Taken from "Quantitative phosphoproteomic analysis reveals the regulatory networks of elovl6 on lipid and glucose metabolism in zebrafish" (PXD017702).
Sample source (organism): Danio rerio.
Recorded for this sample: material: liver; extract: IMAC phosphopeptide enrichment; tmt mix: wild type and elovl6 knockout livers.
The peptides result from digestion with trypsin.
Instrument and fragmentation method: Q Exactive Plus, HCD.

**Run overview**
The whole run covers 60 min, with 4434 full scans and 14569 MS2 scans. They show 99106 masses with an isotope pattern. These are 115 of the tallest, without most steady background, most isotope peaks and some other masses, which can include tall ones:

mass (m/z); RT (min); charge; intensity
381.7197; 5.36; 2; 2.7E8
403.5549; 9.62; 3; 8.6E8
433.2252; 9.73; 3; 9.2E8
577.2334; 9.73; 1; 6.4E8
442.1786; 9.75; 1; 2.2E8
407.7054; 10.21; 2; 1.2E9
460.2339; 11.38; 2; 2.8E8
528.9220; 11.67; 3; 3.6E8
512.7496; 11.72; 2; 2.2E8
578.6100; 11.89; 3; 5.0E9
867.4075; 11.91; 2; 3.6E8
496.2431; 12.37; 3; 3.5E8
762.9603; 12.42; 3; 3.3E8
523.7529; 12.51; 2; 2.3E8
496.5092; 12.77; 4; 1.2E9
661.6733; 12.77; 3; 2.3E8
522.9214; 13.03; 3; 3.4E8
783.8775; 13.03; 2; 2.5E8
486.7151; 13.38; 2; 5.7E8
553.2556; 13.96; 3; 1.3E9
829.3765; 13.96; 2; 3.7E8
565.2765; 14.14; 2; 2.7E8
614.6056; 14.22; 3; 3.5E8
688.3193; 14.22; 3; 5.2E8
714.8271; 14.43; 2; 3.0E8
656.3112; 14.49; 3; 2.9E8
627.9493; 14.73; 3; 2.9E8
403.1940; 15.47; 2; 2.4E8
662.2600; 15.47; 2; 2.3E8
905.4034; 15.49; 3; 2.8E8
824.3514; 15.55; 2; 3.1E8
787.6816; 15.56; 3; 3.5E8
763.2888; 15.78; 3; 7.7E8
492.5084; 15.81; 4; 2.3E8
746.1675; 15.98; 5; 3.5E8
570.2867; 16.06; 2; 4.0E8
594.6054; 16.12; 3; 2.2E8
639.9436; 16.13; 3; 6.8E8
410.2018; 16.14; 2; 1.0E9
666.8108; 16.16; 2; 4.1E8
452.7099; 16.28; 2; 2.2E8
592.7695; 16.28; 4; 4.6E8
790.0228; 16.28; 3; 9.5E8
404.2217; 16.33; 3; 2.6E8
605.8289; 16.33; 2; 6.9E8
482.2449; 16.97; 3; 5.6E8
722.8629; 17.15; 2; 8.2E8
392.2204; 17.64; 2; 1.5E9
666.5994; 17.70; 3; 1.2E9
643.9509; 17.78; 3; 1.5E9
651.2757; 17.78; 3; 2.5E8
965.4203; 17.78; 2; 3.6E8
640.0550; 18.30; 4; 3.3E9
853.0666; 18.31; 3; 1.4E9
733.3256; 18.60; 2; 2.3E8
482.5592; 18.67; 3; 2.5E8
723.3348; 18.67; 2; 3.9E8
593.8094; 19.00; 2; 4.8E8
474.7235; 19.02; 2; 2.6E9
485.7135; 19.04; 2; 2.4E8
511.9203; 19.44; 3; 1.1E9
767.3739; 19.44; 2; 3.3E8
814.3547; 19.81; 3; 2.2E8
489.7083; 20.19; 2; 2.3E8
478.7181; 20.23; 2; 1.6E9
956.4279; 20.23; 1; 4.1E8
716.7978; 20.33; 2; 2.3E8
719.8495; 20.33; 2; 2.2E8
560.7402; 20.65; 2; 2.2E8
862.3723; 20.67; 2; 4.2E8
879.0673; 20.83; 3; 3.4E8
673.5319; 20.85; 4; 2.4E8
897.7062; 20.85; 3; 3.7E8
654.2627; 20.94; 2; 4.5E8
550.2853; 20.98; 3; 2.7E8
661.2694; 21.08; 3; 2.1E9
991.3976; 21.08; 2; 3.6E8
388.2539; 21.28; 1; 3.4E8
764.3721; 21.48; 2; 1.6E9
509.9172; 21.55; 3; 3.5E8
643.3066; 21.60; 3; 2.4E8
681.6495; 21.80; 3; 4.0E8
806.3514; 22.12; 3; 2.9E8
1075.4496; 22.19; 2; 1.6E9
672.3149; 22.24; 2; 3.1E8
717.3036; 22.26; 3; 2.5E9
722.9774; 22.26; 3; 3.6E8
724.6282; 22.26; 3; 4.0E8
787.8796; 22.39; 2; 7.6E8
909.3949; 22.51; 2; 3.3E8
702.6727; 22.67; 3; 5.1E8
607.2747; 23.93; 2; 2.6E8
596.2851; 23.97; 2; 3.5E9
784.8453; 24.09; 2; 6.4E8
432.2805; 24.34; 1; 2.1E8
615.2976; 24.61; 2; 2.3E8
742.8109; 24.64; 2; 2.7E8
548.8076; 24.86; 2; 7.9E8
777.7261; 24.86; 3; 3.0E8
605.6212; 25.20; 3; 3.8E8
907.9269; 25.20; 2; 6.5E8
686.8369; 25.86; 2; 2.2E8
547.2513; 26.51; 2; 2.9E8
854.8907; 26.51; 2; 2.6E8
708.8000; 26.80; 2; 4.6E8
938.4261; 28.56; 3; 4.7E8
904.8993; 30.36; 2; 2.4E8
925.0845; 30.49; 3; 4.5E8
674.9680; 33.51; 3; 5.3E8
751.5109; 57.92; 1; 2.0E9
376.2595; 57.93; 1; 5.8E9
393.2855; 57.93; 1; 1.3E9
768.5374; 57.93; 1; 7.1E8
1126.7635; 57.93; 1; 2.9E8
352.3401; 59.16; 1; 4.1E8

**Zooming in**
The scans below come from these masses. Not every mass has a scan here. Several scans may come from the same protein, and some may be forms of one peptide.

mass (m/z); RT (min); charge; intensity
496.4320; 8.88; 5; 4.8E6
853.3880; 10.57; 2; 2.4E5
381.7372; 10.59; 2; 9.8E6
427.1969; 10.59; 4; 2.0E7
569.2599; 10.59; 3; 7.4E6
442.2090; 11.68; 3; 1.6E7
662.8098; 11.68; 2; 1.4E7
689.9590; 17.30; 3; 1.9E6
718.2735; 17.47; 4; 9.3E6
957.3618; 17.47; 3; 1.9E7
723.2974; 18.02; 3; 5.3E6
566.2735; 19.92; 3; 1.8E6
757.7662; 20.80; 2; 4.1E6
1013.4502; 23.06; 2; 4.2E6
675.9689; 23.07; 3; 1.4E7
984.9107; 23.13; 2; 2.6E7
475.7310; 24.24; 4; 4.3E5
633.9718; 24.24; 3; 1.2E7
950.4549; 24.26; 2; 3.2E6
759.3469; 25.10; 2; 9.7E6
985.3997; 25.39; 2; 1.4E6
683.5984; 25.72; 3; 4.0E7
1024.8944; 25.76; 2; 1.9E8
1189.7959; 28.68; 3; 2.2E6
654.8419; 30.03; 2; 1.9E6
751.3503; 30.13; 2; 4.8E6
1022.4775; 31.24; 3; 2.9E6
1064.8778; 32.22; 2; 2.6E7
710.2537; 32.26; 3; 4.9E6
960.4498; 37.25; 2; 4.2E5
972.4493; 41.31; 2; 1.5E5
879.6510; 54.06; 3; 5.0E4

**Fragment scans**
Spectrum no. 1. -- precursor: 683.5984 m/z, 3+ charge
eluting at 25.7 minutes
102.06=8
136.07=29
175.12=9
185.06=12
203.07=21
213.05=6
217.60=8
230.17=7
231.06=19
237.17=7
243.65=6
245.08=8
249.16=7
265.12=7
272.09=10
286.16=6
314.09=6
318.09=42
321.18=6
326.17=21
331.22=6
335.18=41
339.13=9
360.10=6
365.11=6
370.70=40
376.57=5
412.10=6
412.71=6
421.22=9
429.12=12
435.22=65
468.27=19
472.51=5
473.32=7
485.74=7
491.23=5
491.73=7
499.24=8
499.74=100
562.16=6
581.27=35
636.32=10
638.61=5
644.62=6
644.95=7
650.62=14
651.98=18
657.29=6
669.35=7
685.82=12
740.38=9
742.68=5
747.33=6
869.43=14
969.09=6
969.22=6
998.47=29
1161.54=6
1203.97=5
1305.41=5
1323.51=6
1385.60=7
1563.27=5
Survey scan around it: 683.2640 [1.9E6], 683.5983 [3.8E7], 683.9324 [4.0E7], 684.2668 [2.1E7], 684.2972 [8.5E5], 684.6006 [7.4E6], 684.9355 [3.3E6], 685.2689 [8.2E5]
Interpreted peaks: 331.22 = b1 +(+229.16)-T; 468.27 = b2 +H; 669.35 = b4 +SN; 335.18 = b4++; 740.38 = b5 +A; 370.70 = b5++; 869.43 = b6 +E; 435.22 = b6++; 998.47 = b7 +E; 499.74 = b7++; 1161.54 = b8 +Y; 581.27 = b8++; 203.07 = y2-H3PO4; 318.09 = y3-H3PO4; 562.16 = y5-H3PO4; 326.17 = b4-H2O++; 491.23 = b7-NH3++; 231.06 = internal DD; 245.08 = internal DE; 360.10 = internal DDE; 102.06 = immonium E; 136.07 = immonium Y; 230.17 = whole tag
What it could be:
* (+229.16)-THSNAEEYLDDEDS(+79.97)D: almost certain, 99%
From: Osteoclast-stimulating factor 1 (ostf1, Q6TGW5)

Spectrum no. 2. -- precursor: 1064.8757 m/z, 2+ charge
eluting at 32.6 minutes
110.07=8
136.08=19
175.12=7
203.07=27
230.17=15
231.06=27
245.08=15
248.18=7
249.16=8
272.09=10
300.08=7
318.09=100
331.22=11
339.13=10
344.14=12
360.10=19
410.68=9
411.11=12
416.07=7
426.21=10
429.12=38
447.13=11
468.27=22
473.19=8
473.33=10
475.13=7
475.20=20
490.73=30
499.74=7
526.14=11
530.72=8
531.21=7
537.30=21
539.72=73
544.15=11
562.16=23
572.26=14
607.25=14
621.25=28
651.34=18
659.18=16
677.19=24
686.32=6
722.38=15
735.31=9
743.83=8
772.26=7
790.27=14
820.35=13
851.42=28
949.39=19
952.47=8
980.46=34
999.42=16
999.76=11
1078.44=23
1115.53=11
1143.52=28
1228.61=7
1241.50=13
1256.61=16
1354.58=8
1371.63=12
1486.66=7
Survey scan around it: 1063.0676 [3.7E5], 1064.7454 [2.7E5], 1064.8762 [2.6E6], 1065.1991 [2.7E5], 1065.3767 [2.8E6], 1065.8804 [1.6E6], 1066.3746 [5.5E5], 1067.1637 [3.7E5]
Against scan 1, this peptide measures about 79.96 Da heavier. Recurring here: scan 1's b1 and b2. Shifted by that mass, divided by the ion's charge: that scan's b5 to 820.35, b6 to 949.39, b7 to 1078.44, b7++ to 539.72, b8 to 1241.50.
Interpreted peaks: 416.07 = y3 +DS(+79.97)D; 331.22 = b1 +(+229.16)-T; 468.27 = b2 +H; 820.35 = b5 +S(+79.97)NA; 949.39 = b6 +E; 1078.44 = b7 +E; 539.72 = b7++; 1241.50 = b8 +Y; 621.25 = b8++; 1354.58 = b9 +L; 735.31 = b10++ +D; 203.07 = y2-H3PO4; 318.09 = y3-H3PO4; 447.13 = y4-H3PO4; 562.16 = y5-H3PO4; 677.19 = y6-H3PO4; 790.27 = y7-H3PO4; 537.30 = b3-H3PO4; 651.34 = b4-H3PO4; 722.38 = b5-H3PO4; 851.42 = b6-H3PO4; 980.46 = b7-H3PO4; 490.73 = b7-H3PO4++; 530.72 = b7-H2O++; 531.21 = b7-NH3++; 1143.52 = b8-H3PO4; 572.26 = b8-H3PO4++; 1256.61 = b9-H3PO4; 1371.63 = b10-H3PO4; 686.32 = b10-H3PO4++; 1486.66 = b11-H3PO4; 743.83 = b11-H3PO4++; 231.06 = internal DD; 245.08 = internal DE; 344.14 = internal LDD; 360.10 = internal DDE; 473.19 = internal LDDE; 475.13 = internal DDED; 110.07 = immonium H; 136.08 = immonium Y; 230.17 = whole tag
What it could be:
* (+229.16)-THS(+79.97)NAEEYLDDEDS(+79.97)D: almost certain, 99%
From: Osteoclast-stimulating factor 1 (ostf1, Q6TGW5)

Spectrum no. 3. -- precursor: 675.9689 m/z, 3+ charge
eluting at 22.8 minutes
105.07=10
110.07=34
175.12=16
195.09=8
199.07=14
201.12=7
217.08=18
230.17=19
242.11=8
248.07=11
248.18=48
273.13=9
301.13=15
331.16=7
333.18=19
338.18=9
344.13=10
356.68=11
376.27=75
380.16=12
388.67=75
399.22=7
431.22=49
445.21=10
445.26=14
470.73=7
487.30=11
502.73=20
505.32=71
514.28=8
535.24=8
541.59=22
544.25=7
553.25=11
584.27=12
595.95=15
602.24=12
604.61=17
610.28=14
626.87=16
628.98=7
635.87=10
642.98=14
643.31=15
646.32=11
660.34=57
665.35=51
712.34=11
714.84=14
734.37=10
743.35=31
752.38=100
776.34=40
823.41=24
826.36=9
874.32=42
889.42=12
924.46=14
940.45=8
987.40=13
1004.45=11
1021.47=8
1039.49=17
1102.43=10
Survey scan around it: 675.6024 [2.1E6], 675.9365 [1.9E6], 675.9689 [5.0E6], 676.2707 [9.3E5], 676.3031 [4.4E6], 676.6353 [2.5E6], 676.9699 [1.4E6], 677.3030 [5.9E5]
Interpreted peaks: 376.27 = y1 +K(+229.16); 505.32 = y2 +E; 665.35 = y3 +C(+57.02); 333.18 = y3++; 752.38 = y4 +S; 823.41 = y5 +A; 924.46 = y6 +T; 1039.49 = y7 +D; 445.26 = b2 +(+229.16)-SQ; 874.32 = b5 +S(+79.97)M(+15.99)D; 987.40 = b6 +I; 1102.43 = b7 +D; 487.30 = y2-H2O; 734.37 = y4-H2O; 1021.47 = y7-H2O; 514.28 = b3-H3PO4; 776.34 = b5-H3PO4; 889.42 = b6-H3PO4; 1004.45 = b7-H3PO4; 643.31 = parent-H3PO4+++; 199.07 = internal DT-H2O; 217.08 = internal DT; 248.07 = internal SC(+57.02); 230.17 = whole tag
What it could be:
* (+229.16)-SQS(+79.97)M(+15.99)DIDTASC(+57.02)EK(+229.16): highly likely, 95%
* (+229.16)-S(+79.97)QSM(+15.99)DIDTASC(+57.02)EK(+229.16): less likely, 5%
From: Ubiquitin conjugation factor E4 B (ube4b, A0A8M9PKI9)

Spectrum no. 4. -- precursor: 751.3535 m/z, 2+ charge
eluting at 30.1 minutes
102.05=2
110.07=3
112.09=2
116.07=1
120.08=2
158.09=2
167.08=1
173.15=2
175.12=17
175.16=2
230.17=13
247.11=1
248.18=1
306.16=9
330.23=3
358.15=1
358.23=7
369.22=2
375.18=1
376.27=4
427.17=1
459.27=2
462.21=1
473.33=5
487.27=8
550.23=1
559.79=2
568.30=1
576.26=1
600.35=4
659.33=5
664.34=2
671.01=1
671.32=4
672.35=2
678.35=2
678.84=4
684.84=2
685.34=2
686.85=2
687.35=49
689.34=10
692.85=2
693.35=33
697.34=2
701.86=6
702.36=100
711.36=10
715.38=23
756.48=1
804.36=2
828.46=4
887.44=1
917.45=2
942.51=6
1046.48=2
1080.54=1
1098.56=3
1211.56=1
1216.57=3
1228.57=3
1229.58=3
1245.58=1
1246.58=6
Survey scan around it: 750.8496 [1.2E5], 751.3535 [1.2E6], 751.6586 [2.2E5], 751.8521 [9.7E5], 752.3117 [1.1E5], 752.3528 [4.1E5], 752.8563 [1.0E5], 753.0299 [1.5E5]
Interpreted peaks: 175.12 = y1 +R; 306.16 = y2 +M; 358.23 = b1 +(+229.16)-Q; 487.27 = b2 +E; 600.35 = b3 +L; 715.38 = b4 +D; 828.46 = b5 +L; 942.51 = b6 +N; 158.09 = y1-NH3; 375.18 = y3-H3PO4; 462.21 = y4-H3PO4; 576.26 = y5-H3PO4; 689.34 = y6-H3PO4; 804.36 = y7-H3PO4; 917.45 = y8-H3PO4; 1046.48 = y9-H3PO4; 1098.56 = b8-H3PO4; 330.23 = a1; 459.27 = a2; 702.36 = parent-H3PO4++; 102.05 = immonium E; 112.09 = immonium R-NH3; 230.17 = whole tag
What it could be:
* (+229.16)-QELDLNSS(+79.97)MR: highly likely, 85%
* (+229.16)-QELDLNS(+79.97)SMR: less likely, 10%
From: Protein PALS1 (pals1a, Q8JHF4)

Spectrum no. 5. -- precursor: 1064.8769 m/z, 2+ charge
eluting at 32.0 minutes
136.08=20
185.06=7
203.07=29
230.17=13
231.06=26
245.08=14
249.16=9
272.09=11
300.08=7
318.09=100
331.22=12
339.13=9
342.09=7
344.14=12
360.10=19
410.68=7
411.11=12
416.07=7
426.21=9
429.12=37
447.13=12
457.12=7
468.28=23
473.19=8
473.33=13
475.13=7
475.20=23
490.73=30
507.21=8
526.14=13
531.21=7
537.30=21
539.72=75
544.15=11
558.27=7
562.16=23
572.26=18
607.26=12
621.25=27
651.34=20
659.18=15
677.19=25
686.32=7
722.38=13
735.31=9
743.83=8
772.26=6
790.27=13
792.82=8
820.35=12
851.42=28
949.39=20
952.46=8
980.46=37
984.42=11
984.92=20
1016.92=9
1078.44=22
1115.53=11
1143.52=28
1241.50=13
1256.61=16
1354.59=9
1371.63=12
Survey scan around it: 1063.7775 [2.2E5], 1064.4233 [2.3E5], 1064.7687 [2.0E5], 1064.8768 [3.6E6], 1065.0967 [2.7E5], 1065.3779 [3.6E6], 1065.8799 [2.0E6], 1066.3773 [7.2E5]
The same precursor as scan 2. Shared peaks include scan 2's b6, b7, b7++, b8, b8++, b9, b10++ and y3.
Interpreted peaks: 416.07 = y3 +DS(+79.97)D; 331.22 = b1 +(+229.16)-T; 468.28 = b2 +H; 820.35 = b5 +S(+79.97)NA; 949.39 = b6 +E; 1078.44 = b7 +E; 539.72 = b7++; 1241.50 = b8 +Y; 621.25 = b8++; 1354.59 = b9 +L; 735.31 = b10++ +D; 792.82 = b11++ +D; 203.07 = y2-H3PO4; 318.09 = y3-H3PO4; 447.13 = y4-H3PO4; 562.16 = y5-H3PO4; 677.19 = y6-H3PO4; 790.27 = y7-H3PO4; 537.30 = b3-H3PO4; 651.34 = b4-H3PO4; 722.38 = b5-H3PO4; 851.42 = b6-H3PO4; 980.46 = b7-H3PO4; 490.73 = b7-H3PO4++; 531.21 = b7-NH3++; 1143.52 = b8-H3PO4; 572.26 = b8-H3PO4++; 1256.61 = b9-H3PO4; 1371.63 = b10-H3PO4; 686.32 = b10-H3PO4++; 743.83 = b11-H3PO4++; 231.06 = internal DD; 245.08 = internal DE; 342.09 = internal DDE-H2O; 344.14 = internal LDD; 360.10 = internal DDE; 473.19 = internal LDDE; 475.13 = internal DDED; 507.21 = internal YLDD; 136.08 = immonium Y; 230.17 = whole tag
What it could be:
* (+229.16)-THS(+79.97)NAEEYLDDEDS(+79.97)D: almost certain, 99%
From: Osteoclast-stimulating factor 1 (ostf1, Q6TGW5)

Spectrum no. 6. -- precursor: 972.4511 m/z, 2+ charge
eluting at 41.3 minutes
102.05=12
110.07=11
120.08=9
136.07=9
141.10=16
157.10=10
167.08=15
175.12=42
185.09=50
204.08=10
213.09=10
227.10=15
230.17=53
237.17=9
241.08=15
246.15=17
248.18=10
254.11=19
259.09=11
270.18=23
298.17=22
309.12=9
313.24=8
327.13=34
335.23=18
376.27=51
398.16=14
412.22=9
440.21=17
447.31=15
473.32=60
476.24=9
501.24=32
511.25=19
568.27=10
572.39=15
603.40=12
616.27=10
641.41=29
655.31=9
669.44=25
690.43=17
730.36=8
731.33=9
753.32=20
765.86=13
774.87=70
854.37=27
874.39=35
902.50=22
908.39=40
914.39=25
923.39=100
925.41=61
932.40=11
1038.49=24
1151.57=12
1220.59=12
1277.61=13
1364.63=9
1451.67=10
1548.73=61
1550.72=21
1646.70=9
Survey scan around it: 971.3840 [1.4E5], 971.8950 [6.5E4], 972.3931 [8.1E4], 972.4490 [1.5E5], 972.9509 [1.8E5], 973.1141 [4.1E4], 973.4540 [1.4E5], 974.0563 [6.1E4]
Interpreted peaks: 175.12 = y1 +R; 501.24 = y3 +YY; 616.27 = y4 +D; 753.32 = y5 +H; 854.37 = y6 +T; 925.41 = y7 +A; 1038.49 = y8 +I; 1151.57 = y9 +L; 1646.70 = y14; 185.09 = b2 +(+42.01)-AA; 298.17 = b3 +I; 1220.59 = y10-H3PO4; 1277.61 = y11-H3PO4; 1364.63 = y12-H3PO4; 1451.67 = y13-H3PO4; 1548.73 = y14-H3PO4; 774.87 = y14-H3PO4++; 167.08 = b2-H2O; 157.10 = a2; 270.18 = a3; 110.07 = immonium H; 136.07 = immonium Y
What it could be:
* (+42.01)-AAIPSSGS(+79.97)LIATHDYYR: highly likely, 95%
From: Pancreatic progenitor cell differentiation and proliferation factor A (ppdpfa, Q6PFP3)

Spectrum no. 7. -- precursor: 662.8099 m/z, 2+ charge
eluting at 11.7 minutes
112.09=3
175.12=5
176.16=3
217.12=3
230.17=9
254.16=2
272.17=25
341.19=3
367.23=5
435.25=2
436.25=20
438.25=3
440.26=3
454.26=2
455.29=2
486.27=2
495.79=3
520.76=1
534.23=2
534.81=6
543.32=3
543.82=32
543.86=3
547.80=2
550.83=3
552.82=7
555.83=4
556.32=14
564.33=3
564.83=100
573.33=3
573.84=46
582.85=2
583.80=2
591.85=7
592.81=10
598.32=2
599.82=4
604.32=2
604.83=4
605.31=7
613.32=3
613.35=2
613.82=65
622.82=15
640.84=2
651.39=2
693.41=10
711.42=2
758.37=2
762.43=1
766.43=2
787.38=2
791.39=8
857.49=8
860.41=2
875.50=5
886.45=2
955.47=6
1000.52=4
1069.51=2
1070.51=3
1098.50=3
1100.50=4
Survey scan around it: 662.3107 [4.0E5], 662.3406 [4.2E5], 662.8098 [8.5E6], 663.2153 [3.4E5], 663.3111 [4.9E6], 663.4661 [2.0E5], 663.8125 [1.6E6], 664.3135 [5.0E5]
Interpreted peaks: 175.12 = y1 +R; 272.17 = y2 +P; 791.39 = y6; 367.23 = b1 +(+229.16)-H; 534.23 = b2 +S(+79.97); 787.38 = b4 +PR; 886.45 = b5 +V; 254.16 = y2-H2O; 341.19 = y3-H3PO4; 440.26 = y4-H3PO4; 693.41 = y6-H3PO4; 860.41 = y7-H3PO4; 436.25 = b2-H3PO4; 955.47 = b6-H3PO4; 613.82 = parent-H3PO4++; 112.09 = immonium R-NH3; 230.17 = whole tag
What it could be:
* (+229.16)-HS(+79.97)PRVS(+79.97)PR: almost certain, 99%
From: SLAIN motif-containing protein 2 isoform X1 (slain2, A0A8M3AW67)

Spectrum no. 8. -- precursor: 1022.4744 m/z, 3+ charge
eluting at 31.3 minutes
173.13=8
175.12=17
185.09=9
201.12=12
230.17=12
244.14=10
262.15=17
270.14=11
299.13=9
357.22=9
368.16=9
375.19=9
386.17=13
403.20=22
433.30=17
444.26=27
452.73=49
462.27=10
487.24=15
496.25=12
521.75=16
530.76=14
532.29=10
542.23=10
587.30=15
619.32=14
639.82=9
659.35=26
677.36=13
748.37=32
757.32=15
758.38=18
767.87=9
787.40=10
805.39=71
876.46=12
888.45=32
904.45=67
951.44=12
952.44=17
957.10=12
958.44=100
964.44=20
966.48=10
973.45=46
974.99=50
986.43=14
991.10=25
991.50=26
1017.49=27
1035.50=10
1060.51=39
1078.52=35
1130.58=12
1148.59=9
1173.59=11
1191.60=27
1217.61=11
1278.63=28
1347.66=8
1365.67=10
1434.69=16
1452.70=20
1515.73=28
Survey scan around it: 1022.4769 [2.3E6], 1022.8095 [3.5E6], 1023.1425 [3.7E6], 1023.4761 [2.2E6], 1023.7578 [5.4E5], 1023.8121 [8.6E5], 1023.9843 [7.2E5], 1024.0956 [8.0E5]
Interpreted peaks: 175.12 = y1 +R; 542.23 = y4 +SLS(+79.97); 757.32 = y6 +SQ; 986.43 = y8 +TQ; 532.29 = b3 +(+229.16)-SQS; 619.32 = b4 +S; 748.37 = b5 +E; 805.39 = b6 +G; 904.45 = b7 +V; 1078.52 = b9 +SS; 1191.60 = b10 +L; 1278.63 = b11 +S; 1365.67 = b12 +S; 1452.70 = b13 +S; 244.14 = y2-H3PO4; 357.22 = y3-H3PO4; 444.26 = y4-H3PO4; 659.35 = y6-H3PO4; 787.40 = y7-H3PO4; 888.45 = y8-H3PO4; 1017.49 = y9-H3PO4; 1130.58 = y10-H3PO4; 1217.61 = y11-H3PO4; 1515.73 = y14-H3PO4; 758.38 = y14-H3PO4++; 1060.51 = b9-H2O; 1173.59 = b10-H2O; 1347.66 = b12-H2O; 1434.69 = b13-H2O; 876.46 = a7; 173.13 = internal SL-CO; 185.09 = internal SP; 201.12 = internal SL; 299.13 = internal PSN; 375.19 = internal SSLS; 386.17 = internal SPSN; 230.17 = whole tag
What it could be:
* (+229.16)-SQSSEGVSSLSSSPSNSLETQSQSLS(+79.97)R: highly likely, 85%
* (+229.16)-SQSSEGVSSLSSSPSNSLETQSQS(+79.97)LSR: less likely, 10%
From: Ubiquitin conjugation factor E4 B (ube4b, A0A8M9PKI9)

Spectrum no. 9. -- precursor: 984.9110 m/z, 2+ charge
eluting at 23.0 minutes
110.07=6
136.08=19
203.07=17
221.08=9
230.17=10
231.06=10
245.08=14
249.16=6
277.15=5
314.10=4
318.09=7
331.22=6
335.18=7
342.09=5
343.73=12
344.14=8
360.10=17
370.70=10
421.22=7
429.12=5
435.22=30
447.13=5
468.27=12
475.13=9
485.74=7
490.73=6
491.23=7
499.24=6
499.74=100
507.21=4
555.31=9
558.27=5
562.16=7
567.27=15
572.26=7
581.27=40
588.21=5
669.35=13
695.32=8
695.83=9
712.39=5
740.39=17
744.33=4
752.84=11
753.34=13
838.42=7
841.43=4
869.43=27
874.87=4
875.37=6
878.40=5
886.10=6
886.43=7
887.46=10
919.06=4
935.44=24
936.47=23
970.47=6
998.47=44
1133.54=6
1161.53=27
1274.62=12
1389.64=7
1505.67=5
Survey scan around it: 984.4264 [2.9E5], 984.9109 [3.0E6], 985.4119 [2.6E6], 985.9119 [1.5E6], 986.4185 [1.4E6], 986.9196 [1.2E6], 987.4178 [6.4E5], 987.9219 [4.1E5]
Relative to scan 1, this peptide measures about 79.97 Da lighter. Recurring here: scan 1's b2, b4, b5, b6, b7, b7++, b8 and b8++.
Interpreted peaks: 221.08 = y2 +SD; 331.22 = b1 +(+229.16)-T; 468.27 = b2 +H; 555.31 = b3 +S; 669.35 = b4 +N; 740.39 = b5 +A; 869.43 = b6 +E; 998.47 = b7 +E; 499.74 = b7++; 1161.53 = b8 +Y; 581.27 = b8++; 1274.62 = b9 +L; 1389.64 = b10 +D; 695.32 = b10++; 752.84 = b11++ +D; 874.87 = b13++ +ED; 203.07 = y2-H2O; 318.09 = y3-H2O; 447.13 = y4-H2O; 562.16 = y5-H2O; 490.73 = b7-H2O++; 491.23 = b7-NH3++; 572.26 = b8-H2O++; 744.33 = b11-NH3++; 712.39 = a5; 841.43 = a6; 970.47 = a7; 1133.54 = a8; 231.06 = internal DD; 245.08 = internal DE; 249.16 = internal YL-CO; 277.15 = internal YL; 342.09 = internal DDE-H2O; 344.14 = internal LDD; 360.10 = internal DDE; 475.13 = internal DDED; 507.21 = internal YLDD; 110.07 = immonium H; 136.08 = immonium Y; 230.17 = whole tag; 695.83 = b10++ M+1; 753.34 = b11++ M+1; 875.37 = b13++ M+1
What it could be:
* (+229.16)-THSNAEEYLDDEDSD: almost certain, 99%
From: Osteoclast-stimulating factor 1 (ostf1, Q6TGW5)

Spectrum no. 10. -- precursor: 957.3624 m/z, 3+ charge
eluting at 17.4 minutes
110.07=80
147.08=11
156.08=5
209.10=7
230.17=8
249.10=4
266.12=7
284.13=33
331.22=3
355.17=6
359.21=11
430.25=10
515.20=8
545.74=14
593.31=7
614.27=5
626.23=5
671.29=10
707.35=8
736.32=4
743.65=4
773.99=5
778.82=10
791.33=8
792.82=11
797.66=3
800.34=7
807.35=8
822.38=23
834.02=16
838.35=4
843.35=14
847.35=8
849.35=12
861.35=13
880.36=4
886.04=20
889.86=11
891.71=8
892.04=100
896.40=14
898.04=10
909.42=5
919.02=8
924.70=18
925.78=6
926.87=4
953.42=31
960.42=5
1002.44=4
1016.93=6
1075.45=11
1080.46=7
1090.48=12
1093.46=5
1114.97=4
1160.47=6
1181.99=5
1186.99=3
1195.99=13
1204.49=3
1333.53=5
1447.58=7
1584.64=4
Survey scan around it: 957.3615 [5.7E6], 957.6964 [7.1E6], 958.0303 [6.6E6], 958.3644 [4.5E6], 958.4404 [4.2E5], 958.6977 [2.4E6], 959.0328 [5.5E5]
Interpreted peaks: 147.08 = y1 +Q; 284.13 = y2 +H; 355.17 = y3 +A; 515.20 = y4 +C(+57.02); 896.40 = y8; 953.42 = y9 +G; 1090.48 = y10 +H; 545.74 = y10++; 614.27 = y11++ +H; 671.29 = y13++ +GG; 800.34 = y15++ +EE; 359.21 = b1 +(+229.16)-E; 430.25 = b2 +A; 593.31 = b3 +Y; 707.35 = b4 +N; 822.38 = b5 +D; 266.12 = y2-H2O; 626.23 = y5-NH3; 791.33 = y15-H2O++; 331.22 = a1; 924.70 = parent-H3PO4+++; 209.10 = internal AH; 110.07 = immonium H; 230.17 = whole tag
What it could be:
* (+229.16)-EAYNDS(+79.97)S(+79.97)DEEGGHHGPGVQC(+57.02)AHQ: almost certain, 99%
From: DnaJ homolog subfamily A member 2 (dnaja2a, Q7ZUP5)

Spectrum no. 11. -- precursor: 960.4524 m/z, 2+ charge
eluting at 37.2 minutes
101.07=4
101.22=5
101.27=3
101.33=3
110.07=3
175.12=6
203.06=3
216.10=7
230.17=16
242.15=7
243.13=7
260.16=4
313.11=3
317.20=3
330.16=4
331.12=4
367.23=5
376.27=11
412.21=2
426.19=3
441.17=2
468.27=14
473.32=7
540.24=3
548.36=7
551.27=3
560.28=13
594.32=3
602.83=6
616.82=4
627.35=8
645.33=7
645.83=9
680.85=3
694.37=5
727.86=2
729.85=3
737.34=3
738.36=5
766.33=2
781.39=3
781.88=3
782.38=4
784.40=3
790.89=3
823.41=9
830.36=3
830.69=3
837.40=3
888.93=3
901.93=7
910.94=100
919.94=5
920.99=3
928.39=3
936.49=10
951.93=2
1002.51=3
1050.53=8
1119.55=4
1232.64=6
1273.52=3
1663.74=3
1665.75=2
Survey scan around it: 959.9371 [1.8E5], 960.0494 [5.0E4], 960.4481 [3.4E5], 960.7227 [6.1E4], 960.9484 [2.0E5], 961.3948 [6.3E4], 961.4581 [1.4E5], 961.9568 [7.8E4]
Interpreted peaks: 260.16 = y2 +QL; 367.23 = b1 +(+229.16)-H; 468.27 = b2 +T; 694.37 = b4 +PE; 823.41 = b5 +E; 936.49 = b6 +L; 1050.53 = b7 +N; 242.15 = y2-H2O; 243.13 = y2-NH3; 330.16 = y3-NH3; 1119.55 = b8-H3PO4; 560.28 = b8-H3PO4++; 1232.64 = b9-H3PO4; 616.82 = b9-H3PO4++; 645.33 = b10-H3PO4++; 680.85 = b11-H3PO4++; 738.36 = b12-H3PO4++; 781.88 = b13-H3PO4++; 951.93 = parent-NH3++; 313.11 = internal DSQ-H2O; 331.12 = internal DSQ; 101.07 = immonium Q; 110.07 = immonium H; 230.17 = whole tag; 645.83 = b10-H3PO4++ M+1; 782.38 = b13-H3PO4++ M+1
What it could be:
* (+229.16)-HTPEELNS(+79.97)LGADSQL: almost certain, 99%
From: Solute carrier family 2 member 1b (slc2a1b, F1R0Q1)

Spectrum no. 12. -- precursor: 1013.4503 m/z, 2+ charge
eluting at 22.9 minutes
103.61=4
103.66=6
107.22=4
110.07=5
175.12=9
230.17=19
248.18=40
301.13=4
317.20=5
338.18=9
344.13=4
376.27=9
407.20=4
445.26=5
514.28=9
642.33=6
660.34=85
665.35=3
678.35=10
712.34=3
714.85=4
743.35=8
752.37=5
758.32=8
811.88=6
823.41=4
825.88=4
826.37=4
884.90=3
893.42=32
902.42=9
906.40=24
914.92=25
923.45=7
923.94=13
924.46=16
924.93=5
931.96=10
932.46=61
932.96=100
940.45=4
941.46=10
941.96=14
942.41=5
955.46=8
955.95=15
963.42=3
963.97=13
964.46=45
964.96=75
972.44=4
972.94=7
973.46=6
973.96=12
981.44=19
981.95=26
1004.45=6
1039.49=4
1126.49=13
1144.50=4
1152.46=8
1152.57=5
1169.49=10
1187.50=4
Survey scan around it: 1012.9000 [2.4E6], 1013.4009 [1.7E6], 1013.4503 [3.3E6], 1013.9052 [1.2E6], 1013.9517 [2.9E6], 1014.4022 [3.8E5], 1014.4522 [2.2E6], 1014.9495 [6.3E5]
The same neutral mass as scan 3, at another charge and at about the same time. The peaks in common include that scan's b2, y1, y3, y4, y5, y6 and y7.
Interpreted peaks: 376.27 = y1 +K(+229.16); 665.35 = y3 +C(+57.02)E; 752.37 = y4 +S; 823.41 = y5 +A; 924.46 = y6 +T; 1039.49 = y7 +D; 1152.57 = y8 +I; 317.20 = b1 +(+229.16)-S; 445.26 = b2 +Q; 514.28 = b3-H3PO4; 964.46 = parent-H3PO4++; 981.44 = parent-CH4SO++; 1004.45 = parent-H2O++; 230.17 = whole tag; 964.96 = parent-H3PO4++ M+1; 981.95 = parent-CH4SO++ M+1
What it could be:
* (+229.16)-SQS(+79.97)M(+15.99)DIDTASC(+57.02)EK(+229.16): highly likely, 90%
From: Ubiquitin conjugation factor E4 B (ube4b, A0A8M9PKI9)

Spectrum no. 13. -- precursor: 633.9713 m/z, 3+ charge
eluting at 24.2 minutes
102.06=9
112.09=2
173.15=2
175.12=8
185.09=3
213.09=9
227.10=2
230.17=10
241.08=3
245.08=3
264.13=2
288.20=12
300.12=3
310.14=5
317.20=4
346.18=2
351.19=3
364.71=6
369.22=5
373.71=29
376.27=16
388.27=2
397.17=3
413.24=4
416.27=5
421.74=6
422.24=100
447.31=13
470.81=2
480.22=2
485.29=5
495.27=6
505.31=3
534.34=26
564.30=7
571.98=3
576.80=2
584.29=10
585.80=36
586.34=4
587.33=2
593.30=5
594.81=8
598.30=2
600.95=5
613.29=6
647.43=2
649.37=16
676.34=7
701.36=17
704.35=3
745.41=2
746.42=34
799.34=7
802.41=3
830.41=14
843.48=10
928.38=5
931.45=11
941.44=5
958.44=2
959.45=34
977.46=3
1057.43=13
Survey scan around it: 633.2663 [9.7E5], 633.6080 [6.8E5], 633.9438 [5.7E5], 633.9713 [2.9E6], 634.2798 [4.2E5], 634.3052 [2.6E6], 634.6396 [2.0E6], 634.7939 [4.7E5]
Interpreted peaks: 376.27 = y1 +K(+229.16); 447.31 = y2 +A; 534.34 = y3 +S; 649.37 = y4 +D; 746.42 = y5 +P; 373.71 = y5++; 843.48 = y6 +P; 422.24 = y6++; 317.20 = b1 +(+229.16)-S; 416.27 = b2 +V; 799.34 = b5 +S(+79.97)TD; 928.38 = b6 +E; 1057.43 = b7 +E; 364.71 = y5-H2O++; 413.24 = y6-H2O++; 485.29 = b3-H3PO4; 701.36 = b5-H3PO4; 830.41 = b6-H3PO4; 959.45 = b7-H3PO4; 388.27 = a2; 185.09 = internal PD-CO; 213.09 = internal PD; 227.10 = internal EP; 245.08 = internal DE; 300.12 = internal PDS; 310.14 = internal PPD; 397.17 = internal PPDS; 102.06 = immonium E; 230.17 = whole tag
What it could be:
* (+229.16)-SVS(+79.97)TDEEPPDSAK(+229.16): highly likely, 90%
* (+229.16)-SVST(+79.97)DEEPPDSAK(+229.16): less likely, 10%
From: Negative elongation factor E (nelfe, Q1LWQ2)

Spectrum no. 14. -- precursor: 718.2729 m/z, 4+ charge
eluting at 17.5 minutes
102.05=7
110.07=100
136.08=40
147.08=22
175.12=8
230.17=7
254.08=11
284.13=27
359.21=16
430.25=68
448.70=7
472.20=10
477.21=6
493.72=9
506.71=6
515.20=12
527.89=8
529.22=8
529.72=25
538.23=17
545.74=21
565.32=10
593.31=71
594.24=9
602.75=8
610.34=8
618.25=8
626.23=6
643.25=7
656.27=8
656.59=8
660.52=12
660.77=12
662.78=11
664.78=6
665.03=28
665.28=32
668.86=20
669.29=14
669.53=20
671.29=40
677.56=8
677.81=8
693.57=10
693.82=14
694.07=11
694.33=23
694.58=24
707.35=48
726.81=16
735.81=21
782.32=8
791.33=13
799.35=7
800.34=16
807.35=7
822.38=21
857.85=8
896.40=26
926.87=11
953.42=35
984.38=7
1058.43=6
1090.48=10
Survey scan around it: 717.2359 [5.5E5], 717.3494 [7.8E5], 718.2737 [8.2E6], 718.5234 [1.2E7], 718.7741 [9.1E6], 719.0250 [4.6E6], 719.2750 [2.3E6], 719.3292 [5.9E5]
The same neutral mass as scan 10, at another charge and at about the same time. Recurring here: that scan's y2, y4, y8, y9, y10, y10++, y13++ and y15++.
Interpreted peaks: 147.08 = y1 +Q; 284.13 = y2 +H; 515.20 = y4 +C(+57.02)A; 643.25 = y5 +Q; 799.35 = y7 +GV; 896.40 = y8 +P; 448.70 = y8++; 953.42 = y9 +G; 477.21 = y9++; 1090.48 = y10 +H; 545.74 = y10++; 671.29 = y13++ +GGH; 735.81 = y14++ +E; 800.34 = y15++ +E; 857.85 = y16++ +D; 359.21 = b1 +(+229.16)-E; 430.25 = b2 +A; 593.31 = b3 +Y; 707.35 = b4 +N; 822.38 = b5 +D; 626.23 = y5-NH3; 782.32 = y7-NH3; 662.78 = y13-NH3++; 726.81 = y14-H2O++; 791.33 = y15-H2O++; 565.32 = a3; 102.05 = immonium E; 110.07 = immonium H; 136.08 = immonium Y; 230.17 = whole tag
What it could be:
* (+229.16)-EAYNDS(+79.97)S(+79.97)DEEGGHHGPGVQC(+57.02)AHQ: almost certain, 99%
From: DnaJ homolog subfamily A member 2 (dnaja2a, Q7ZUP5)

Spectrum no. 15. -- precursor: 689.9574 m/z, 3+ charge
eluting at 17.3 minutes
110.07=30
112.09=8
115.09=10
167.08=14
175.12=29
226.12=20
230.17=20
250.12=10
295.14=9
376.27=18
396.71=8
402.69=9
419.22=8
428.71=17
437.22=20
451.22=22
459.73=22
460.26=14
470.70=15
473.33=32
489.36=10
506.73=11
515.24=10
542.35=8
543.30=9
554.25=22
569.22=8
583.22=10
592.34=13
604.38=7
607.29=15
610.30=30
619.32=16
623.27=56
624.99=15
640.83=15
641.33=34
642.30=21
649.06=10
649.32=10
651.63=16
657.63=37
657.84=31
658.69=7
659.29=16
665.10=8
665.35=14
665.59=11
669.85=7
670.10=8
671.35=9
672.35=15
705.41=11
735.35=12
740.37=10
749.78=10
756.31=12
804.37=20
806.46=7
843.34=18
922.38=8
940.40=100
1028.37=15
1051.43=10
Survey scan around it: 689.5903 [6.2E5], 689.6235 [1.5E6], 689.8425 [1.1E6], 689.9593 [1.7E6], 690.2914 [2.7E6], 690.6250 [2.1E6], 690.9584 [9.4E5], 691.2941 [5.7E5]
Interpreted peaks: 175.12 = y1 +R; 554.25 = y4 +YSE; 756.31 = y6 +SD; 843.34 = y7 +S; 940.40 = y8 +P; 470.70 = y8++; 460.26 = b2 +(+229.16)-TE; 607.29 = b3 +M(+15.99); 735.35 = b4 +Q; 922.38 = y8-H2O; 1051.43 = y9-NH3; 543.30 = b3-CH4SO; 671.35 = b4-CH4SO; 804.37 = b5-H3PO4; 112.09 = immonium R-NH3; 230.17 = whole tag; 672.35 = b4-CH4SO M+1
What it could be:
* (+229.16)-TEM(+15.99)QS(+79.97)PQPSSDYSER as its M+1 isotope: almost certain, 99%
From: AP complex subunit beta (ap1b1, A0A8M2BCE3)

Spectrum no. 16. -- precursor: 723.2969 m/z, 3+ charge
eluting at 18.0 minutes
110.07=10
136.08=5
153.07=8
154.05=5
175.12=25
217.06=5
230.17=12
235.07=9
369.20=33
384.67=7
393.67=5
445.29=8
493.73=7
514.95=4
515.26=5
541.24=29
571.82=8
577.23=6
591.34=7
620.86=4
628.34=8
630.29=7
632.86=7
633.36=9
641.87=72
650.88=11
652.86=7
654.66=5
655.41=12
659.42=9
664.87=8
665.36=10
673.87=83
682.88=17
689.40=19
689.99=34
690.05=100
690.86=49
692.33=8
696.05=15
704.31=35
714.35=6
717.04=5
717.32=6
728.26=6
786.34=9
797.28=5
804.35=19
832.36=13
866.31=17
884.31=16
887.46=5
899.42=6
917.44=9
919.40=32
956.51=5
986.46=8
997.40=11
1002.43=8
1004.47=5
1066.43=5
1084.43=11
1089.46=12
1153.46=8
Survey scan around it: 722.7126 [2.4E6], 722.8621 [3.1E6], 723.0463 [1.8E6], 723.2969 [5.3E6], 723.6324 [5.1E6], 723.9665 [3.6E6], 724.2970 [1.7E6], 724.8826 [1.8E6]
Interpreted peaks: 175.12 = y1 +R; 369.20 = y3 +GH; 541.24 = y5 +GD; 704.31 = y6 +Y; 832.36 = y7 +Q; 919.40 = y8 +S; 1066.43 = y9 +M(+15.99); 1153.46 = y10 +S; 577.23 = y10++; 728.26 = b4; 1002.43 = y9-CH4SO; 1089.46 = y10-CH4SO; 515.26 = b3-H3PO4; 630.29 = b4-H3PO4; 717.32 = b5-H3PO4; 797.28 = b5-H2O; 804.35 = b6-H3PO4; 884.31 = b6-H2O; 917.44 = b7-H3PO4; 1004.47 = b8-H3PO4; 1084.43 = b8-H2O; 110.07 = immonium H; 136.08 = immonium Y; 230.17 = whole tag
What it could be:
* (+229.16)-S(+79.97)ESDSSLSM(+15.99)SQYGDGHR: about even, 60%
* (+229.16)-SES(+79.97)DSSLSM(+15.99)SQYGDGHR: less likely, 35%
From: Stromal interaction molecule 1b isoform X1 (stim1b, A0AC58I7Q6)

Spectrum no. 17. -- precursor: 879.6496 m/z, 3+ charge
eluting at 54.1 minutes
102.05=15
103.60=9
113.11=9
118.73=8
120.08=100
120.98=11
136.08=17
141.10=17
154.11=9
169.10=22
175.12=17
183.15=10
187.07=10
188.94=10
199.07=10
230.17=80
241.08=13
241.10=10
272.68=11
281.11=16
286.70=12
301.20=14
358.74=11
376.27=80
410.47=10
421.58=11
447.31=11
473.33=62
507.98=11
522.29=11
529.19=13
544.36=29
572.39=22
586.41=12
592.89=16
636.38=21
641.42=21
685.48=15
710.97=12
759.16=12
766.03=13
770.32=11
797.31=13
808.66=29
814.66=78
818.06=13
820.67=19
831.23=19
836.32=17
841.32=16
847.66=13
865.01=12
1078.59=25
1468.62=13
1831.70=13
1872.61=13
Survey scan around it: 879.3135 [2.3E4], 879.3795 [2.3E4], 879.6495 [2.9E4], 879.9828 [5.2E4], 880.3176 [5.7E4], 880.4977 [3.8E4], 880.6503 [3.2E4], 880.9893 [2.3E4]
Interpreted peaks: -
What it could be: no confident match

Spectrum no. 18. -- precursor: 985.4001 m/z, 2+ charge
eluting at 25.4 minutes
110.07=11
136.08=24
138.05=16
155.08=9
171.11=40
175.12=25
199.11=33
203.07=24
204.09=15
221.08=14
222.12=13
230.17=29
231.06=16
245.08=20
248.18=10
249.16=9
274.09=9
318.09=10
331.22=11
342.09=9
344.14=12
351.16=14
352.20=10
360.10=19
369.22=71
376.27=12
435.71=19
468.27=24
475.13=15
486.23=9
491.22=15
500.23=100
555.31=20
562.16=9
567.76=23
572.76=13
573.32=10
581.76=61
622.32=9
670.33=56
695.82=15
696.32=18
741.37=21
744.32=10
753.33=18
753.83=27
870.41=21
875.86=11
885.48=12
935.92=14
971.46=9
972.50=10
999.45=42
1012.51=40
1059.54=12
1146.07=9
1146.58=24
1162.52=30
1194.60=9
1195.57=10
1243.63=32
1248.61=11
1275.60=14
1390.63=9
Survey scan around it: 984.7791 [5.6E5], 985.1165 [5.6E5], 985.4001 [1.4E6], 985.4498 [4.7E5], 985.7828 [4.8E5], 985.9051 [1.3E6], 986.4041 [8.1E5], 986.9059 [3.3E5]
Against scan 9, this peptide measures about 0.98 Da heavier. Recurring here: scan 9's b1, b2, b3 and y2. Moved by the same mass, divided by the ion's charge: scan 9's b4 to 670.33, b5 to 741.37, b6 to 870.41, b7 to 999.45, b7++ to 500.23.
Interpreted peaks: 221.08 = y2 +SD; 331.22 = b1 +(+229.16)-T; 468.27 = b2 +H; 555.31 = b3 +S; 670.33 = b4 +N(+0.98); 741.37 = b5 +A; 870.41 = b6 +E; 999.45 = b7 +E; 500.23 = b7++; 1162.52 = b8 +Y; 581.76 = b8++; 1275.60 = b9 +L; 1390.63 = b10 +D; 695.82 = b10++; 753.33 = b11++ +D; 203.07 = y2-H2O; 318.09 = y3-H2O; 562.16 = y5-H2O; 491.22 = b7-H2O++; 572.76 = b8-H2O++; 744.32 = b11-H2O++; 971.46 = a7; 231.06 = internal DD; 245.08 = internal DE; 342.09 = internal DDE-H2O; 344.14 = internal LDD; 360.10 = internal DDE; 475.13 = internal DDED; 110.07 = immonium H; 136.08 = immonium Y; 230.17 = whole tag; 696.32 = b10++ M+1; 753.83 = b11++ M+1
What it could be:
* (+229.16)-THSN(+0.98)AEEYLDDEDSD: almost certain, 99%
From: Osteoclast-stimulating factor 1 (ostf1, Q6TGW5)

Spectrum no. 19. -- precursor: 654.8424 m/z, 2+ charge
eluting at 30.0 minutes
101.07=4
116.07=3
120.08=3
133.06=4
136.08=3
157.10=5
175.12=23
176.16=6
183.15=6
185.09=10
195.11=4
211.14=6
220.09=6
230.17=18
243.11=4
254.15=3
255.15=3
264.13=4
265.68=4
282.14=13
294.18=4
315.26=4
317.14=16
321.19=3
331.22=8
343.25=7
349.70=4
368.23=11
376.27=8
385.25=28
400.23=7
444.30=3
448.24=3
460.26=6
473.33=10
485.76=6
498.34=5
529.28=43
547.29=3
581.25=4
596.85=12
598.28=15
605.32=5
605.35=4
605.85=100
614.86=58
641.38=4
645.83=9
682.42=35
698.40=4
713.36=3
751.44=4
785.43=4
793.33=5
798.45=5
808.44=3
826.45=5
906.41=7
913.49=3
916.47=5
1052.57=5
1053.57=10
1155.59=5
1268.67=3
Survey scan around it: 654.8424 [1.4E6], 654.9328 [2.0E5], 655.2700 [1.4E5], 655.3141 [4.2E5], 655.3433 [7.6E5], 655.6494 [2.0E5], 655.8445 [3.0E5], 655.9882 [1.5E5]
Interpreted peaks: 175.12 = y1 +R; 385.25 = y3 +PI; 498.34 = y4 +I; 682.42 = y6 +PS; 331.22 = b1 +(+229.16)-T; 460.26 = b2 +E; 368.23 = y3-NH3; 751.44 = y7-H3PO4; 529.28 = b3-H3PO4; 713.36 = b5-H3PO4; 793.33 = b5-H2O; 826.45 = b6-H3PO4; 906.41 = b6-H2O; 605.85 = parent-H3PO4++; 645.83 = parent-H2O++; 157.10 = internal PS-CO; 183.15 = internal IP-CO; 185.09 = internal PS; 211.14 = internal IP; 230.17 = whole tag
What it could be:
* (+229.16)-TES(+79.97)PSIPIR: highly likely, 95%
From: Zgc:162623 protein (znf362b, A3KNX0)

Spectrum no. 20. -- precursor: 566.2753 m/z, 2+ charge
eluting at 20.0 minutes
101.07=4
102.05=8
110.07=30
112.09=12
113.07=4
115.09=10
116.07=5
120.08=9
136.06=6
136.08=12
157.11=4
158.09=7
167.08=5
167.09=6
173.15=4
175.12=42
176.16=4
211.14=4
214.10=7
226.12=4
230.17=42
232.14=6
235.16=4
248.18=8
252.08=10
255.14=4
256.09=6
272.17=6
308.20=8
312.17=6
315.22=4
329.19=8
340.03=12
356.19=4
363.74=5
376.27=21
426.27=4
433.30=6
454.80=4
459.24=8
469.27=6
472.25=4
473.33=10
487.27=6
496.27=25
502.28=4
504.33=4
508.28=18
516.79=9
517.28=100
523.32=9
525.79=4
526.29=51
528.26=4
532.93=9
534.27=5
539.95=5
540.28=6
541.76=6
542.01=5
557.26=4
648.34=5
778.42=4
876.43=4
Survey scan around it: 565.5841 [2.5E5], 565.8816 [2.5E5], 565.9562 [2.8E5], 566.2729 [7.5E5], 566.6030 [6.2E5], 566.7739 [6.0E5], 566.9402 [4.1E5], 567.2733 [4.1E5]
Interpreted peaks: 175.12 = y1 +R; 232.14 = y2 +G; 329.19 = y3 +P; 648.34 = y6 +GYV; 157.11 = y1-H2O; 158.09 = y1-NH3; 312.17 = y3-NH3; 517.28 = parent-H3PO4++; 557.26 = parent-H2O++; 112.09 = immonium R-NH3; 136.08 = immonium Y; 230.17 = whole tag
What it could be:
* (+229.16)-S(+79.97)SGYVPGR: less likely, 15%
* (+229.16)-SS(+79.97)GYVPGR: less likely, 15%
* anything else: more likely than not, 70%
From: Cell surface hyaluronidase (cemip2, A3KPQ7), if the peptide is right

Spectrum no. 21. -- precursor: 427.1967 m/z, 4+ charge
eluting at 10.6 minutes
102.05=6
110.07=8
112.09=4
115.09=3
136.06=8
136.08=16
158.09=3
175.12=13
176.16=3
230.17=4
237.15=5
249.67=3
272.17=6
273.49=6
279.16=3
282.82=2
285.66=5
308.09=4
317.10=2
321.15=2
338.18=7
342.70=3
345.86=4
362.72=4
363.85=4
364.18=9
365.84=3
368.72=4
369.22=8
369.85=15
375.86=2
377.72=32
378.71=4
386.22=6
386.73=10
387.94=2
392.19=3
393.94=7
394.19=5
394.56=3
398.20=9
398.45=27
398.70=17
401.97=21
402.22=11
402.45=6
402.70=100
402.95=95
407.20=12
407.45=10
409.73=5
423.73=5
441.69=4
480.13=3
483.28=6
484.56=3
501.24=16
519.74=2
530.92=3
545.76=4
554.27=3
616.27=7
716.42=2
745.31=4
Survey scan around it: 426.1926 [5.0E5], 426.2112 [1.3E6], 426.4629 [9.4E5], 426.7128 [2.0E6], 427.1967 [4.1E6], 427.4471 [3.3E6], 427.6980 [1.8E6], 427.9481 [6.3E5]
Interpreted peaks: 175.12 = y1 +R; 338.18 = y2 +Y; 501.24 = y3 +Y; 616.27 = y4 +D; 745.31 = y5 +E; 441.69 = y6++ +H; 519.74 = y7++ +R; 321.15 = b5+++; 158.09 = y1-NH3; 285.66 = b3-H3PO4++; 554.27 = b7-H3PO4++; 402.70 = parent-H3PO4++++; 102.05 = immonium E; 110.07 = immonium H; 112.09 = immonium R-NH3; 136.08 = immonium Y; 230.17 = whole tag; 402.95 = parent-H3PO4++++ M+1
What it could be:
* (+229.16)-S(+79.97)RDRHEDYYR: almost certain, 99%
From: Cleavage and polyadenylation specificity factor subunit 6 (cpsf6, Q6NWC6)

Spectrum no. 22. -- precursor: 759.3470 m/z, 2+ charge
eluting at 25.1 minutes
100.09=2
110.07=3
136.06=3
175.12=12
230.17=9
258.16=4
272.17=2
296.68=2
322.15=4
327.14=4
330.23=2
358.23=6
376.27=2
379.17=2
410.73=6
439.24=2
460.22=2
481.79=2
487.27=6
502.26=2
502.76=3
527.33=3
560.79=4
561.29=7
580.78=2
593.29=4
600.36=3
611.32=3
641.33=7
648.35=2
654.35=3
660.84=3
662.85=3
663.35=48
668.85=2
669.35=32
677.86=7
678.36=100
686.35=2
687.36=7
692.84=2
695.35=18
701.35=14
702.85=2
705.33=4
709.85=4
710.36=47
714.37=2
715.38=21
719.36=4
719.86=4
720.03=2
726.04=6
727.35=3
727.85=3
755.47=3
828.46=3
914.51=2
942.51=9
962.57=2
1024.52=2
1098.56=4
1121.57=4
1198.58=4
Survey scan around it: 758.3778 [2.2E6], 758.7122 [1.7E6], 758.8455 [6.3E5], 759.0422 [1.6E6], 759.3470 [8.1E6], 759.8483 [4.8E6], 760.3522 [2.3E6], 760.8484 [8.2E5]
Against scan 4, this peptide measures about 15.99 Da heavier. Shared peaks include that scan's b1, b2, b3, b4, b5, b6 and y1. Shifted by that mass: that scan's y2 to 322.15.
Interpreted peaks: 175.12 = y1 +R; 322.15 = y2 +M(+15.99); 358.23 = b1 +(+229.16)-Q; 487.27 = b2 +E; 600.36 = b3 +L; 715.38 = b4 +D; 828.46 = b5 +L; 942.51 = b6 +N; 258.16 = y2-CH4SO; 705.33 = y6-H3PO4; 1098.56 = b8-H3PO4; 330.23 = a1; 914.51 = a6; 710.36 = parent-H3PO4++; 727.35 = parent-CH4SO++; 230.17 = whole tag; 727.85 = parent-CH4SO++ M+1
What it could be:
* (+229.16)-QELDLNSS(+79.97)M(+15.99)R: more likely than not, 65%
* (+229.16)-QELDLNS(+79.97)SM(+15.99)R: less likely, 35%
From: Protein PALS1 (pals1a, Q8JHF4)

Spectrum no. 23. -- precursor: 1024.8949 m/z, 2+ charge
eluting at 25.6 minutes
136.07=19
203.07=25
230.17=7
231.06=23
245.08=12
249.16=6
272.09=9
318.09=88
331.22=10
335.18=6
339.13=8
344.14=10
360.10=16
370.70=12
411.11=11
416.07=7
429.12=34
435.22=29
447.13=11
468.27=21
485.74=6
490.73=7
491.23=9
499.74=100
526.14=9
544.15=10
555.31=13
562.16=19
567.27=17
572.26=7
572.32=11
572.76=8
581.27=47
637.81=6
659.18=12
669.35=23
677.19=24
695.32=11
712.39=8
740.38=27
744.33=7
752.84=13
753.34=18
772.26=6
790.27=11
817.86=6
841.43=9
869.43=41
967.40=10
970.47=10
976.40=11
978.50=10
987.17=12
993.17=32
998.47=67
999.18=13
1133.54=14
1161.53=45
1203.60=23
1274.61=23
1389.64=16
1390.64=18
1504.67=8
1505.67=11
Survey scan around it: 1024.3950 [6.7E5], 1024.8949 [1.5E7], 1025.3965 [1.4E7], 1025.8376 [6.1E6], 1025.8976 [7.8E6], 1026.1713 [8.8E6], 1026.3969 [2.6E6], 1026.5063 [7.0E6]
The same neutral mass as scan 1, in a different charge state and at about the same time. Recurring here: scan 1's b2, b4, b5, b6, b7, b7++, b8 and b8++.
Interpreted peaks: 416.07 = y3 +DS(+79.97)D; 331.22 = b1 +(+229.16)-T; 468.27 = b2 +H; 555.31 = b3 +S; 669.35 = b4 +N; 740.38 = b5 +A; 869.43 = b6 +E; 998.47 = b7 +E; 499.74 = b7++; 1161.53 = b8 +Y; 581.27 = b8++; 1274.61 = b9 +L; 637.81 = b9++; 1389.64 = b10 +D; 695.32 = b10++; 1504.67 = b11 +D; 752.84 = b11++; 203.07 = y2-H3PO4; 318.09 = y3-H3PO4; 447.13 = y4-H3PO4; 562.16 = y5-H3PO4; 677.19 = y6-H3PO4; 790.27 = y7-H3PO4; 490.73 = b7-H2O++; 491.23 = b7-NH3++; 572.26 = b8-H2O++; 744.33 = b11-NH3++; 712.39 = a5; 841.43 = a6; 970.47 = a7; 1133.54 = a8; 231.06 = internal DD; 245.08 = internal DE; 344.14 = internal LDD; 360.10 = internal DDE; 136.07 = immonium Y; 230.17 = whole tag; 572.76 = b8-H2O++ M+1; 753.34 = b11++ M+1; 1390.64 = b10 M+1; 1505.67 = b11 M+1
What it could be:
* (+229.16)-THSNAEEYLDDEDS(+79.97)D: almost certain, 99%
From: Osteoclast-stimulating factor 1 (ostf1, Q6TGW5)

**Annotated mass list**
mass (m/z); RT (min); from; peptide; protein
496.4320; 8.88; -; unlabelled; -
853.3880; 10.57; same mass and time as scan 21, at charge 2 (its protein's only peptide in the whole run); (+229.16)-S(+79.97)RDRHEDYYR; cpsf6 (rests on one peptide)
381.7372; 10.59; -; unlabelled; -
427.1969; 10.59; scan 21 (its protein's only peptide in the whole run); (+229.16)-S(+79.97)RDRHEDYYR; cpsf6 (rests on one peptide)
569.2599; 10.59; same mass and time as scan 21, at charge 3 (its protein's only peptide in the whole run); (+229.16)-S(+79.97)RDRHEDYYR; cpsf6 (rests on one peptide)
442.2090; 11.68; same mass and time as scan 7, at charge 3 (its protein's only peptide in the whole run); (+229.16)-HS(+79.97)PRVS(+79.97)PR; slain2 (rests on one peptide)
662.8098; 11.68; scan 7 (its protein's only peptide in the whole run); (+229.16)-HS(+79.97)PRVS(+79.97)PR; slain2 (rests on one peptide)
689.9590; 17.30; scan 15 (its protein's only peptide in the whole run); (+229.16)-TEM(+15.99)QS(+79.97)PQPSSDYSER as its M+1 isotope; ap1b1 (rests on one peptide)
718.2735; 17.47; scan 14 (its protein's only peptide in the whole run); (+229.16)-EAYNDS(+79.97)S(+79.97)DEEGGHHGPGVQC(+57.02)AHQ; dnaja2a (rests on one peptide)
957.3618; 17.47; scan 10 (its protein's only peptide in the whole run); (+229.16)-EAYNDS(+79.97)S(+79.97)DEEGGHHGPGVQC(+57.02)AHQ; dnaja2a (rests on one peptide)
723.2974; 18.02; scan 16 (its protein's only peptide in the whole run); (+229.16)-S(+79.97)ESDSSLSM(+15.99)SQYGDGHR (site uncertain); stim1b (rests on one peptide)
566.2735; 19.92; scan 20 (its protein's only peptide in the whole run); (+229.16)-S(+79.97)SGYVPGR (only a guess); cemip2, if the peptide is right (rests on one peptide)
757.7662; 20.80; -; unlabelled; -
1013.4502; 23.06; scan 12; (+229.16)-SQS(+79.97)M(+15.99)DIDTASC(+57.02)EK(+229.16); ube4b
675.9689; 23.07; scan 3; (+229.16)-SQS(+79.97)M(+15.99)DIDTASC(+57.02)EK(+229.16) (site uncertain); ube4b
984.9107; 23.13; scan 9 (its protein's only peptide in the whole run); (+229.16)-THSNAEEYLDDEDSD; ostf1 (rests on one peptide)
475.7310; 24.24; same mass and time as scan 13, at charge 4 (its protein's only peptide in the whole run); (+229.16)-SVS(+79.97)TDEEPPDSAK(+229.16) (site uncertain); nelfe (rests on one peptide)
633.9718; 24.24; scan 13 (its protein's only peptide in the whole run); (+229.16)-SVS(+79.97)TDEEPPDSAK(+229.16) (site uncertain); nelfe (rests on one peptide)
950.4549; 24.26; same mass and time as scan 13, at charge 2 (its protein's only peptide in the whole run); (+229.16)-SVS(+79.97)TDEEPPDSAK(+229.16) (site uncertain); nelfe (rests on one peptide)
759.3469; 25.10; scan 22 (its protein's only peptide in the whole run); (+229.16)-QELDLNSS(+79.97)M(+15.99)R (site uncertain); pals1a (rests on one peptide)
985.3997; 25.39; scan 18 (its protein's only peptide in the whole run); (+229.16)-THSN(+0.98)AEEYLDDEDSD; ostf1 (rests on one peptide)
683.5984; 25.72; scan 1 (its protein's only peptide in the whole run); (+229.16)-THSNAEEYLDDEDS(+79.97)D; ostf1 (rests on one peptide)
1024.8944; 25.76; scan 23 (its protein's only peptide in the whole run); (+229.16)-THSNAEEYLDDEDS(+79.97)D; ostf1 (rests on one peptide)
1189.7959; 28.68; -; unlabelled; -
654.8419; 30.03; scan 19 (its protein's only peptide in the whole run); (+229.16)-TES(+79.97)PSIPIR; znf362b (rests on one peptide)
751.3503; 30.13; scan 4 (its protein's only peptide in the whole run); (+229.16)-QELDLNSS(+79.97)MR (site uncertain); pals1a (rests on one peptide)
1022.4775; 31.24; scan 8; (+229.16)-SQSSEGVSSLSSSPSNSLETQSQSLS(+79.97)R (site uncertain); ube4b
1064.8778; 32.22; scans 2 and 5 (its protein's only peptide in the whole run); (+229.16)-THS(+79.97)NAEEYLDDEDS(+79.97)D; ostf1 (rests on one peptide)
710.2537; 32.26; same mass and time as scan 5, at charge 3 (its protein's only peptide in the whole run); (+229.16)-THS(+79.97)NAEEYLDDEDS(+79.97)D; ostf1 (rests on one peptide)
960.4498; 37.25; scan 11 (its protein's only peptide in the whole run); (+229.16)-HTPEELNS(+79.97)LGADSQL; slc2a1b (rests on one peptide)
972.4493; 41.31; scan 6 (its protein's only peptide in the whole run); (+42.01)-AAIPSSGS(+79.97)LIATHDYYR; ppdpfa (rests on one peptide)
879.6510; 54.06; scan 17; unlabelled; -

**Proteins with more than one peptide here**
- Scans 3, 8 and 12: 2 peptides of Ubiquitin conjugation factor E4 B (ube4b, A0A8M9PKI9). These scans cover residues 87-126 of its 1349 residues.